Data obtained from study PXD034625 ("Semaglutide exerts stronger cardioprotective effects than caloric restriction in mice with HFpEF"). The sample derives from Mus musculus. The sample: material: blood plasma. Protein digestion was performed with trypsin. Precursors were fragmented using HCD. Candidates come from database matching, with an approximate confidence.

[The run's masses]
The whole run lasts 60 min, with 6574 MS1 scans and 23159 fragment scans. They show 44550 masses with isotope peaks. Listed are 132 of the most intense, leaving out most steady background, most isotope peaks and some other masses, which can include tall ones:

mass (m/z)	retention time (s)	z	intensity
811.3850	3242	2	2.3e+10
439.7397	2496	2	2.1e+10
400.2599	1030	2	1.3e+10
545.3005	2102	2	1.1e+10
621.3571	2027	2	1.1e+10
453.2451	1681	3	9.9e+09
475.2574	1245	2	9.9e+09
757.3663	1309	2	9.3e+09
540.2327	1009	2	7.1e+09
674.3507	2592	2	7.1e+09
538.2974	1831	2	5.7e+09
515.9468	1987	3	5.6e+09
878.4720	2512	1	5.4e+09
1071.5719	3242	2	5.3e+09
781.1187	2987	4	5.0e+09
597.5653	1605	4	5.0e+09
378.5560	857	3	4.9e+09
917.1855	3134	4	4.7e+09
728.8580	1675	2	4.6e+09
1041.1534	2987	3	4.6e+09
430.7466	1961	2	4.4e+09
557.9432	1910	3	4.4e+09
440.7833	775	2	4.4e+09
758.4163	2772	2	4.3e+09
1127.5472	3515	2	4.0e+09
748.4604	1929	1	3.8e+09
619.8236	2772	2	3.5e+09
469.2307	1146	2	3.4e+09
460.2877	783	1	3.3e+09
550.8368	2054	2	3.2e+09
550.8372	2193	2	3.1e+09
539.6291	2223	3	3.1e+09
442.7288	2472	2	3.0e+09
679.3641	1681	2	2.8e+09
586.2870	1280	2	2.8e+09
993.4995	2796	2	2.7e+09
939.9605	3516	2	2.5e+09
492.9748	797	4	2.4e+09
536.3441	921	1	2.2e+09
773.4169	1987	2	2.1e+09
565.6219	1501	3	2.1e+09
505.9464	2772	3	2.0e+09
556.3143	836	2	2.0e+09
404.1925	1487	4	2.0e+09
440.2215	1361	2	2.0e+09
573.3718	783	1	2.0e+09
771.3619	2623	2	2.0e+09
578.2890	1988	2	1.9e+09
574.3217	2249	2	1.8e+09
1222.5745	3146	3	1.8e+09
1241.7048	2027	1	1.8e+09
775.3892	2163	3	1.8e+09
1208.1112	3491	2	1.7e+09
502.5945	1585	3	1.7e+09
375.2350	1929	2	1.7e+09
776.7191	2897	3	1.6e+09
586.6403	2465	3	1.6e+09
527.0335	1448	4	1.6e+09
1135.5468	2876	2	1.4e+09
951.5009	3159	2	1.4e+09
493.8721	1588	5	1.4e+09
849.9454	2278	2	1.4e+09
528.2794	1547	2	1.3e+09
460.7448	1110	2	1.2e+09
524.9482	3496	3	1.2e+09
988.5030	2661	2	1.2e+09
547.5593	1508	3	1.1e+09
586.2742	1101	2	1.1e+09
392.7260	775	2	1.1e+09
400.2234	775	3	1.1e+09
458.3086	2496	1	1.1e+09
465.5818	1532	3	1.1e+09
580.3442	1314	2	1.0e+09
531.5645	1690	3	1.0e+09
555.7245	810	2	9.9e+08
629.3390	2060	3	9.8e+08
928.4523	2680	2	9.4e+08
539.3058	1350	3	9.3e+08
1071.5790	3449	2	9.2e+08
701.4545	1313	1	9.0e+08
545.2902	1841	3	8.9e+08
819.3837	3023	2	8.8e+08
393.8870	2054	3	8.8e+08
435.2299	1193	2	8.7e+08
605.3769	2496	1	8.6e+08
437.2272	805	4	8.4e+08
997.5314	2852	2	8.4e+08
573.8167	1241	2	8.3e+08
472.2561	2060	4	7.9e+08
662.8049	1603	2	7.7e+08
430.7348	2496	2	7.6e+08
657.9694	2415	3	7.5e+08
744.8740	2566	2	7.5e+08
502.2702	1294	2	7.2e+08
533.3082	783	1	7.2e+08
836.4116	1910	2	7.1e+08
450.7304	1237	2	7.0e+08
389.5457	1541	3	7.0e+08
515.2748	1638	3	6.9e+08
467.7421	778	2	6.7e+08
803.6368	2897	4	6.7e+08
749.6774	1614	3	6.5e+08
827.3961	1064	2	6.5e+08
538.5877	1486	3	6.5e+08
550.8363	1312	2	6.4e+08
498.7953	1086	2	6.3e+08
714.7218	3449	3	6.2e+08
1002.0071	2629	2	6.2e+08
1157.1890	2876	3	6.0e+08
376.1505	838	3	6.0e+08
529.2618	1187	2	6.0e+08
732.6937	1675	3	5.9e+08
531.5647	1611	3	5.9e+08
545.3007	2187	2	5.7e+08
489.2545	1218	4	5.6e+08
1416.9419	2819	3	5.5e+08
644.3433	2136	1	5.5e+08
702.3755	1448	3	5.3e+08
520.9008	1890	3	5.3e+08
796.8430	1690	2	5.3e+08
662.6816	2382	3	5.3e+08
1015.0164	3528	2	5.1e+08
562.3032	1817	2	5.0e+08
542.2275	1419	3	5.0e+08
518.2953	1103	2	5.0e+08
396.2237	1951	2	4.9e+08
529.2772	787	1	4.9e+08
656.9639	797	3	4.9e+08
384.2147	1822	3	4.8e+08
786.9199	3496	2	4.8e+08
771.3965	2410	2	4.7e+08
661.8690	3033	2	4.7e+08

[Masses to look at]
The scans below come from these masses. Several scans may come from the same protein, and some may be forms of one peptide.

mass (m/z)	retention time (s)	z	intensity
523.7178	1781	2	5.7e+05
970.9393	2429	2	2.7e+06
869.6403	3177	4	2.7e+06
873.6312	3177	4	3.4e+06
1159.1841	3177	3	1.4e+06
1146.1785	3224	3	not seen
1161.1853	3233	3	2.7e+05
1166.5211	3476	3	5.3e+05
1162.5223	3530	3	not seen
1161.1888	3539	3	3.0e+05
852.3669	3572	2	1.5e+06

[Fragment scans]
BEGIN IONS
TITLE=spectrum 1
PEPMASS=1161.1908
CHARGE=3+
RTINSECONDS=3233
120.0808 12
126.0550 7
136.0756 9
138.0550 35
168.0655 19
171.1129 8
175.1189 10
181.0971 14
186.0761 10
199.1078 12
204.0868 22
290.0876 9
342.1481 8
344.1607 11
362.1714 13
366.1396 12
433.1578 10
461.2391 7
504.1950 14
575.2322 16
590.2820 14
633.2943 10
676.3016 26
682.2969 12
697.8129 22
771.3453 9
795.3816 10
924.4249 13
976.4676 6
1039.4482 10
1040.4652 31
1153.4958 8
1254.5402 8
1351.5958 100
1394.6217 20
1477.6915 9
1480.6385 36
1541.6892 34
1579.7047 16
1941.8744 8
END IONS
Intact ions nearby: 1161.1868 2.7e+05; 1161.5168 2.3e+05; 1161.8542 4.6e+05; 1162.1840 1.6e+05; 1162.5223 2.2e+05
ID: (fo)-LC(cam)MAALSHQPQEFPTYVEPTNDEIC(cam)EAFR
Est. probability: 85%
Lower-ranked matches: other 15%
Protein: Vitamin D-binding protein (Gc, P21614)
Annotated peaks: 175.1189 is y1+, 682.2969 is y5+, 795.3816 is y6+, 924.4249 is y7+, 1039.4482 is y8+, 1153.4958 is y9+, 1254.5402 is y10+, 1351.5958 is y11+, 676.3016 is y11++, 1480.6385 is y12+, 1579.7047 is y13+, 433.1578 is b3+, 504.1950 is b4+, 575.2322 is b5+, 1040.4652 is b9+, 633.2943 is b11++, 1394.6217 is b12+, 697.8129 is b12++, 1541.6892 is b13+, 771.3453 is b13++, 171.1129 is PT-CO internal, 181.0971 is PT-H2O internal, 199.1078 is PT internal, 344.1607 is PTY-H2O internal, 362.1714 is PTY internal, 461.2391 is PTYV internal, 590.2820 is PTYVE internal, 120.0808 is immonium F, 136.0756 is immonium Y

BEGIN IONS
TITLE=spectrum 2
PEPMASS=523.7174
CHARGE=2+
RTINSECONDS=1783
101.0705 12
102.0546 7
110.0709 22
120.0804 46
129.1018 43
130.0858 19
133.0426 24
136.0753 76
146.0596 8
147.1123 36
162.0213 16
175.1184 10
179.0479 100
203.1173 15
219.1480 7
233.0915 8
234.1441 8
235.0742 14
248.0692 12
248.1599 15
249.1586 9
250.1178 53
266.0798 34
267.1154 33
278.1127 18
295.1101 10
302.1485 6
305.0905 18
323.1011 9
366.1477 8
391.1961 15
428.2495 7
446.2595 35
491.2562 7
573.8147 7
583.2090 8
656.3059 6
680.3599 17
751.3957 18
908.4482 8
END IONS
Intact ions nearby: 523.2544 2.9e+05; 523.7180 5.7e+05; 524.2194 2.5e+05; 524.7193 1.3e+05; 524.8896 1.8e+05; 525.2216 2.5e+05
ID: NYLSM(ox)VGSC(cam)
Est. probability: 99%
Protein: Vitamin D-binding protein (Gc, P21614)
Annotated peaks: 179.0479 is y1+, 266.0798 is y2+, 323.1011 is y3+, 278.1127 is b2+, 391.1961 is b3+, 248.0692 is y2-H2O+, 305.0905 is y3-H2O+, 250.1178 is a2+, 235.0742 is SM(ox) internal, 133.0426 is immonium C(cam), 136.0753 is immonium Y

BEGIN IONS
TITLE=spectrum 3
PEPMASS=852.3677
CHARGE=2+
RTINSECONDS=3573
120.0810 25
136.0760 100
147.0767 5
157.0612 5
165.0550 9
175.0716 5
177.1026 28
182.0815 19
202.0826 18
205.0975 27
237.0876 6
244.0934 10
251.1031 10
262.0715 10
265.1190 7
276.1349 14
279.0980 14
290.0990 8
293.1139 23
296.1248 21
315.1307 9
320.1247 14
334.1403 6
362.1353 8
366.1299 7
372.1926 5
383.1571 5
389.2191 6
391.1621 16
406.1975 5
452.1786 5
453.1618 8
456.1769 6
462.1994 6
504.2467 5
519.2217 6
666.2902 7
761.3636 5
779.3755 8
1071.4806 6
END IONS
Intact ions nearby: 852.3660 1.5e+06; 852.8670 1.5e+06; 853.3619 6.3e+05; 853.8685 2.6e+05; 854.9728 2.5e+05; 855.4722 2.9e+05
ID: GFADQFLYEYSSNY
Est. probability: 99%
Protein: Vitamin D-binding protein (Gc, P21614)
Annotated peaks: 182.0815 is y1+, 296.1248 is y2+, 383.1571 is y3+, 205.0975 is b2+, 276.1349 is b3+, 391.1621 is b4+, 519.2217 is b5+, 666.2902 is b6+, 779.3755 is b7+, 1071.4806 is b9+, 279.0980 is y2-NH3+, 366.1299 is y3-NH3+, 452.1786 is y4-H2O+, 453.1618 is y4-NH3+, 761.3636 is b7-H2O+, 177.1026 is a2+, 147.0767 is SS-CO internal, 157.0612 is SS-H2O internal, 175.0716 is SS internal, 202.0826 is SN internal, 244.0934 is DQ internal, 251.1031 is YS internal, 265.1190 is YE-CO internal, 293.1139 is YE internal, 315.1307 is ADQ internal, 334.1403 is FAD internal, 389.2191 is QFL internal, 406.1975 is LYE internal, 456.1769 is YEY internal, 462.1994 is FADQ internal, 504.2467 is DQFL internal, 120.0810 is immonium F, 136.0760 is immonium Y

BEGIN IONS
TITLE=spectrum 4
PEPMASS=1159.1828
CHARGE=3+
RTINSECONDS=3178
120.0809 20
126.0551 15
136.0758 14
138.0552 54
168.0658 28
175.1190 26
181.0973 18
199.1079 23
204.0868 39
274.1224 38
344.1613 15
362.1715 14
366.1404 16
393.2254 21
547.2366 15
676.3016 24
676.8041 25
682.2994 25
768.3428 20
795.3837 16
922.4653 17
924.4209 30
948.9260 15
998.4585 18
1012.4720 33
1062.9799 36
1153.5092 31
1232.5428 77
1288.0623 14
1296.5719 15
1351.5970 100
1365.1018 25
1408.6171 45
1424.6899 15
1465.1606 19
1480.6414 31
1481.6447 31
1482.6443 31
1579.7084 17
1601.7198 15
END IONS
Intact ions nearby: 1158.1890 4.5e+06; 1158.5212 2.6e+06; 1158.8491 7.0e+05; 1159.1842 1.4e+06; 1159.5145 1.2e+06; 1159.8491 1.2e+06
Against scan 1, the neutral mass is about 6.02 Da lighter. The peaks in common include that scan's y1+, y5+, y6+, y7+, y11+, y11++, y12+ and y13+. Shifted by that mass, divided by the ion's charge: scan 1's b13++ to 768.3428.
ID: LC(cam)MAALSHQPQEFPTYVEPTNDEIC(cam)EAFR plus a sodium ion in place of a proton (+21.982 Da), site not determined
Est. probability: 90%
Protein: Vitamin D-binding protein (Gc, P21614)
Annotated peaks: 175.1190 is y1+, 393.2254 is y3+, 682.2994 is y5+, 795.3837 is y6+, 924.4209 is y7+, 1351.5970 is y11+, 676.3016 is y11++, 1480.6414 is y12+, 1579.7084 is y13+, 1232.5428 is y20++, 1296.5719 is y21++, 1365.1018 is y22++, 1408.6171 is y23++, 1465.1606 is y24++, 1601.7198 is y27++, 274.1224 is b2+, 547.2366 is b5+, 1012.4720 is b9+, 768.3428 is b13++, 948.9260 is b16++, 998.4585 is b17++, 1062.9799 is b18++, 1288.0623 is y21-NH3++, 181.0973 is PT-H2O internal, 199.1079 is PT internal, 344.1613 is PTY-H2O internal, 362.1715 is PTY internal, 120.0809 is immonium F, 136.0758 is immonium Y, 676.8041 is y11++ M+1, 1481.6447 is y12+ M+1, 1482.6443 is y12+ M+2

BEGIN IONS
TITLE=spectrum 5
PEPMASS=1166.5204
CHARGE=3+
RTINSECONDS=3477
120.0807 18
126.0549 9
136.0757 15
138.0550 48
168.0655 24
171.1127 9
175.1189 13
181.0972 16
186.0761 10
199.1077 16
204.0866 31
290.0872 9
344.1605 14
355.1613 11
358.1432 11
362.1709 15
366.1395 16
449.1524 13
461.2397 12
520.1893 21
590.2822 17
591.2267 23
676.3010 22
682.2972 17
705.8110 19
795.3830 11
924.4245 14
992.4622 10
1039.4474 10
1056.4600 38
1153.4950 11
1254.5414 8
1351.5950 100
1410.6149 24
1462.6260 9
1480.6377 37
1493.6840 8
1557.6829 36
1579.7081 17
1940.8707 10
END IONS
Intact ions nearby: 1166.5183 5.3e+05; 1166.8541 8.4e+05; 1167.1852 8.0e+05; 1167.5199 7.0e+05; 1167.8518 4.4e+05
Against scan 1, the neutral mass is about 15.99 Da heavier. Recurring here: that scan's y6+, y7+, y8+, y10+, y11+, y11++, y12+ and y13+. Shifted by that mass: that scan's b3+ to 449.1524, b4+ to 520.1893, b5+ to 591.2267, b9+ to 1056.4600, b12+ to 1410.6149.
ID: (fo)-LC(cam)M(ox)AALSHQPQEFPTYVEPTNDEIC(cam)EAFR
Est. probability: 85%
Lower-ranked matches: other 15%
Protein: Vitamin D-binding protein (Gc, P21614)
Annotated peaks: 175.1189 is y1+, 682.2972 is y5+, 795.3830 is y6+, 924.4245 is y7+, 1039.4474 is y8+, 1254.5414 is y10+, 1351.5950 is y11+, 676.3010 is y11++, 1480.6377 is y12+, 1579.7081 is y13+, 1940.8707 is y16+, 449.1524 is b3+, 520.1893 is b4+, 591.2267 is b5+, 1056.4600 is b9+, 1410.6149 is b12+, 705.8110 is b12++, 1557.6829 is b13+, 1462.6260 is y12-H2O+, 992.4622 is b9-CH4SO+, 1493.6840 is b13-CH4SO+, 171.1127 is PT-CO internal, 181.0972 is PT-H2O internal, 199.1077 is PT internal, 344.1605 is PTY-H2O internal, 355.1613 is PQE internal, 362.1709 is PTY internal, 461.2397 is PTYV internal, 590.2822 is PTYVE internal, 120.0807 is immonium F, 136.0757 is immonium Y

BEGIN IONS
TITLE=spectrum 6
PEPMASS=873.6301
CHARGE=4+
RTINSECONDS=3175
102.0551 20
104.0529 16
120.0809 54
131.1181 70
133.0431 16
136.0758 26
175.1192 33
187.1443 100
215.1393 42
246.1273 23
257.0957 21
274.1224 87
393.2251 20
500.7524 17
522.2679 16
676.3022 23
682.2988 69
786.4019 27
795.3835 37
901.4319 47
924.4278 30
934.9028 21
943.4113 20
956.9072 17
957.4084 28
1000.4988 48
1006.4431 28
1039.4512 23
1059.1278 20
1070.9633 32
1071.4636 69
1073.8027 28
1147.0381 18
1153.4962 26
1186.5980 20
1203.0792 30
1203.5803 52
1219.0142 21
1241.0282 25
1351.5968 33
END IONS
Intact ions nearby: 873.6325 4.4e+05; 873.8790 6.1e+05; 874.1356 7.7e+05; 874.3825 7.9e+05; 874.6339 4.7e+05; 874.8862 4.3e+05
ID: LC(cam)MAALSHQPQEFPTYVEPTNDEIC(cam)EAFR, carrying a calcium ion in place of two protons (+37.947 Da) at an undetermined site
Est. probability: 40%
Lower-ranked matches: other 60%
Protein: Vitamin D-binding protein (Gc, P21614), if the peptide is right
Annotated peaks: 175.1192 is y1+, 393.2251 is y3+, 522.2679 is y4+, 682.2988 is y5+, 795.3835 is y6+, 924.4278 is y7+, 1039.4512 is y8+, 1153.4962 is y9+, 1351.5968 is y11+, 676.3022 is y11++, 274.1224 is b2+, 956.9072 is b16++, 1006.4431 is b17++, 1070.9633 is b18++, 246.1273 is a2+, 102.0551 is immonium E, 104.0529 is immonium M, 120.0809 is immonium F, 133.0431 is immonium C(cam), 136.0758 is immonium Y, 957.4084 is b16++ M+1, 1071.4636 is b18++ M+1

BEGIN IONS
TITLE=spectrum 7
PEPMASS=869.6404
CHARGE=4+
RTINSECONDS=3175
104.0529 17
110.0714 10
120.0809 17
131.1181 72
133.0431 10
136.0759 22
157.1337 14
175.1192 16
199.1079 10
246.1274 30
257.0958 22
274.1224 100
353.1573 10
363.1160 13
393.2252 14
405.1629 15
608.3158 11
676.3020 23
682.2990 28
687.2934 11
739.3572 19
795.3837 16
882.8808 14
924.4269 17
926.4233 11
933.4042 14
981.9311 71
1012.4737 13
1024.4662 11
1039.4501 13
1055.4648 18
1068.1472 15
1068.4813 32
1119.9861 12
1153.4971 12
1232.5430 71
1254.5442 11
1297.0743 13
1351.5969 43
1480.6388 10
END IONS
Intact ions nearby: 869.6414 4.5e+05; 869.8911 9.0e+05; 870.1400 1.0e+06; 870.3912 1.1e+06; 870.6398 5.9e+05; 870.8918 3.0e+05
Same neutral mass as scan 4, in a different charge state and at about the same time. A modification may sit on another residue here, which would move the fragments between the two sites. Recurring here: that scan's y1+, y3+, y5+, y6+, y7+, y11+, y11++ and y20++.
ID: LC(cam)MAALSHQPQEFPTYVEPTNDEIC(cam)EAFR + a sodium ion in place of a proton (+21.982 Da) (site open)
Est. probability: 90%
Protein: Vitamin D-binding protein (Gc, P21614)
Annotated peaks: 175.1192 is y1+, 393.2252 is y3+, 682.2990 is y5+, 795.3837 is y6+, 924.4269 is y7+, 1039.4501 is y8+, 1153.4971 is y9+, 1254.5442 is y10+, 1351.5969 is y11+, 676.3020 is y11++, 882.8808 is y14++, 933.4042 is y15++, 981.9311 is y16++, 1055.4648 is y17++, 1119.9861 is y18++, 1232.5430 is y20++, 1024.4662 is y26+++, 1068.1472 is y27+++, 274.1224 is b2+, 405.1629 is b3+, 1012.4737 is b9+, 246.1274 is a2+, 199.1079 is PT internal, 353.1573 is SHQ internal, 363.1160 is C(cam)MA internal, 104.0529 is immonium M, 110.0714 is immonium H, 120.0809 is immonium F, 133.0431 is immonium C(cam), 136.0759 is immonium Y, 1068.4813 is y27+++ M+1

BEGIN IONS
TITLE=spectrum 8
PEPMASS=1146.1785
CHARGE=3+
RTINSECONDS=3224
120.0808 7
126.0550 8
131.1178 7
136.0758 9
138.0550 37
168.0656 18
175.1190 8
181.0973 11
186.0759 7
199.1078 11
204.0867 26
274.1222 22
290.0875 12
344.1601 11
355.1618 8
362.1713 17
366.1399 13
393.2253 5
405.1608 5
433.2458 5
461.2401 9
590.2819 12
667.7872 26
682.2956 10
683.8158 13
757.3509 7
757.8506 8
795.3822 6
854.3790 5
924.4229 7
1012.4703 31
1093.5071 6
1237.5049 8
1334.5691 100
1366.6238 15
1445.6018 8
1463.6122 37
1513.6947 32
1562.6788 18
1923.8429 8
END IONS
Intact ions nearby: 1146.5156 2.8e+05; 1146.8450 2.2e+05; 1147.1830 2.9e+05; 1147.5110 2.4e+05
Compared with scan 4, the neutral mass is about 39.01 Da lighter. Recurring here: scan 4's b2+, b9+, y1+, y3+, y5+, y6+ and y7+.
ID: LC(cam)MAALSHQPQEFPTYVEPTN(-nh3)DEIC(cam)EAFR
Est. probability: 70%
Lower-ranked matches: other 30%
Protein: Vitamin D-binding protein (Gc, P21614), if the peptide is right
Annotated peaks: 175.1190 is y1+, 393.2253 is y3+, 682.2956 is y5+, 795.3822 is y6+, 924.4229 is y7+, 1237.5049 is y10+, 1334.5691 is y11+, 667.7872 is y11++, 1463.6122 is y12+, 1562.6788 is y13+, 1923.8429 is y16+, 274.1222 is b2+, 405.1608 is b3+, 1012.4703 is b9+, 1366.6238 is b12+, 683.8158 is b12++, 1513.6947 is b13+, 757.3509 is b13++, 1445.6018 is y12-H2O+, 181.0973 is PT-H2O internal, 199.1078 is PT internal, 344.1601 is PTY-H2O internal, 355.1618 is PQE internal, 362.1713 is PTY internal, 461.2401 is PTYV internal, 590.2819 is PTYVE internal, 120.0808 is immonium F, 136.0758 is immonium Y, 757.8506 is b13++ M+1

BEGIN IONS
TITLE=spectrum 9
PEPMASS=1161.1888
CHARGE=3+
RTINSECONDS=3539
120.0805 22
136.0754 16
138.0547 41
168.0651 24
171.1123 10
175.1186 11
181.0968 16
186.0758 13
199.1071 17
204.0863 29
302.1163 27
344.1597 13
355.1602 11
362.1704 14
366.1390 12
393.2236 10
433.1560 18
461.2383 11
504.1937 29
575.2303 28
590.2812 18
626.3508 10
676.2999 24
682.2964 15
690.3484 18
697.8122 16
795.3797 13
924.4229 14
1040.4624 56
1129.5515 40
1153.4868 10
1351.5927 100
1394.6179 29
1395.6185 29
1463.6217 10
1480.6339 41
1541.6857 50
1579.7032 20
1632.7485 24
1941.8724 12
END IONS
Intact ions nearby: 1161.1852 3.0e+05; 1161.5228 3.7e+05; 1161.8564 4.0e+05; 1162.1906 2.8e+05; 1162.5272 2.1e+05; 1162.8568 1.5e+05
Same precursor as scan 1, but 5 min later. Shared peaks include that scan's y5+, y6+, y7+, y9+, y11+, y11++, y12+ and y13+.
ID: (fo)-LC(cam)MAALSHQPQEFPTYVEPTNDEIC(cam)EAFR
Est. probability: 75%
Lower-ranked matches: other 25%
Protein: Vitamin D-binding protein (Gc, P21614), if the peptide is right
Annotated peaks: 175.1186 is y1+, 393.2236 is y3+, 682.2964 is y5+, 795.3797 is y6+, 924.4229 is y7+, 1153.4868 is y9+, 1351.5927 is y11+, 676.2999 is y11++, 1480.6339 is y12+, 1579.7032 is y13+, 302.1163 is b2+, 433.1560 is b3+, 504.1937 is b4+, 575.2303 is b5+, 1040.4624 is b9+, 1394.6179 is b12+, 697.8122 is b12++, 1541.6857 is b13+, 171.1123 is PT-CO internal, 181.0968 is PT-H2O internal, 199.1071 is PT internal, 344.1597 is PTY-H2O internal, 355.1602 is PQE internal, 362.1704 is PTY internal, 461.2383 is PTYV internal, 590.2812 is PTYVE internal, 120.0805 is immonium F, 136.0754 is immonium Y, 1395.6185 is b12+ M+1

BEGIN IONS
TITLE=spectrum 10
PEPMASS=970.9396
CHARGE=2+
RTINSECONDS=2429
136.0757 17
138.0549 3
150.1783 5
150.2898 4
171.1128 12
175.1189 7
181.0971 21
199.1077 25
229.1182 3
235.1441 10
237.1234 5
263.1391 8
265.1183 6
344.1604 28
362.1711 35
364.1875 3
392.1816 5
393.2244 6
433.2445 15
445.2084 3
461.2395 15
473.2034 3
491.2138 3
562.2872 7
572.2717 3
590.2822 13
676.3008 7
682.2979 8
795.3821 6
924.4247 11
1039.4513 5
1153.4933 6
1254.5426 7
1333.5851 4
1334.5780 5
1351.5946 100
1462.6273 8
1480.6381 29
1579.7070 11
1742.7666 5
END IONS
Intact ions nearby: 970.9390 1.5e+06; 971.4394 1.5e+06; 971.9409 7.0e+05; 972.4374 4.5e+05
Compared with scan 4, this peptide measures about 1534.66 Da lighter. Recurring here: that scan's y3+, y5+, y6+, y7+, y11+, y11++, y12+ and y13+.
ID: PTYVEPTNDEIC(cam)EAFR
Est. probability: 99%
Protein: Vitamin D-binding protein (Gc, P21614)
Annotated peaks: 175.1189 is y1+, 393.2244 is y3+, 682.2979 is y5+, 795.3821 is y6+, 924.4247 is y7+, 1039.4513 is y8+, 1153.4933 is y9+, 1254.5426 is y10+, 1351.5946 is y11+, 676.3008 is y11++, 1480.6381 is y12+, 1579.7070 is y13+, 1742.7666 is y14+, 199.1077 is b2+, 362.1711 is b3+, 461.2395 is b4+, 590.2822 is b5+, 1333.5851 is y11-H2O+, 1334.5780 is y11-NH3+, 1462.6273 is y12-H2O+, 181.0971 is b2-H2O+, 344.1604 is b3-H2O+, 572.2717 is b5-H2O+, 171.1128 is a2+, 433.2445 is a4+, 562.2872 is a5+, 229.1182 is VE internal, 235.1441 is YV-CO internal, 237.1234 is TY-CO internal, 263.1391 is YV internal, 265.1183 is TY internal, 364.1875 is TYV internal, 392.1816 is YVE internal, 136.0757 is immonium Y

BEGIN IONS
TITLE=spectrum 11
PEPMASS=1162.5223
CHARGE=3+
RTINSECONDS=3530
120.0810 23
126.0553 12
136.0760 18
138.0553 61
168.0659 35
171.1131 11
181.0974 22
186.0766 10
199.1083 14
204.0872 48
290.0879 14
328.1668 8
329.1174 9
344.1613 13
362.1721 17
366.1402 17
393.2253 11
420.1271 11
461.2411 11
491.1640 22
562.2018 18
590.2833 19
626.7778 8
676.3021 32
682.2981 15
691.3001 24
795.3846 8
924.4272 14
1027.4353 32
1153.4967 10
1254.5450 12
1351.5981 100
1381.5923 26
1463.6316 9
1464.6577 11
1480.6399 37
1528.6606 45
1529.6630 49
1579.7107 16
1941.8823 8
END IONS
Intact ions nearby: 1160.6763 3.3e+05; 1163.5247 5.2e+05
ID: no confident match

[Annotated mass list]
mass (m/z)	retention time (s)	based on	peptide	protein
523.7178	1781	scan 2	NYLSM(ox)VGSC(cam)	Gc
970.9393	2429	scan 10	PTYVEPTNDEIC(cam)EAFR	Gc
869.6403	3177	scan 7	LC(cam)MAALSHQPQEFPTYVEPTNDEIC(cam)EAFR + a sodium ion in place of a proton (+21.982 Da) (site open)	Gc
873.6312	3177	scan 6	LC(cam)MAALSHQPQEFPTYVEPTNDEIC(cam)EAFR and a calcium ion in place of two protons (+37.947 Da), position not fixed by the fragments (only a guess)	Gc, if the peptide is right
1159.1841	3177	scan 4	LC(cam)MAALSHQPQEFPTYVEPTNDEIC(cam)EAFR, carrying a sodium ion in place of a proton (+21.982 Da) at an undetermined site	Gc
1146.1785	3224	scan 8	LC(cam)MAALSHQPQEFPTYVEPTN(-nh3)DEIC(cam)EAFR (uncertain)	Gc, if the peptide is right
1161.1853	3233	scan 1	(fo)-LC(cam)MAALSHQPQEFPTYVEPTNDEIC(cam)EAFR	Gc
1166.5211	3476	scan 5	(fo)-LC(cam)M(ox)AALSHQPQEFPTYVEPTNDEIC(cam)EAFR	Gc
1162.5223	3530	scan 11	no label	-
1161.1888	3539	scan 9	(fo)-LC(cam)MAALSHQPQEFPTYVEPTNDEIC(cam)EAFR (uncertain)	Gc, if the peptide is right
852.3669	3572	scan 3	GFADQFLYEYSSNY	Gc

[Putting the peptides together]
- Scans 1, 2, 3, 4, 5, 7 and 10: 4 peptides of Vitamin D-binding protein (Gc, P21614). These scans cover residues 121-149, 154-167 and 181-189 of its 476 residues. Scans 6, 8 and 9 may belong here too.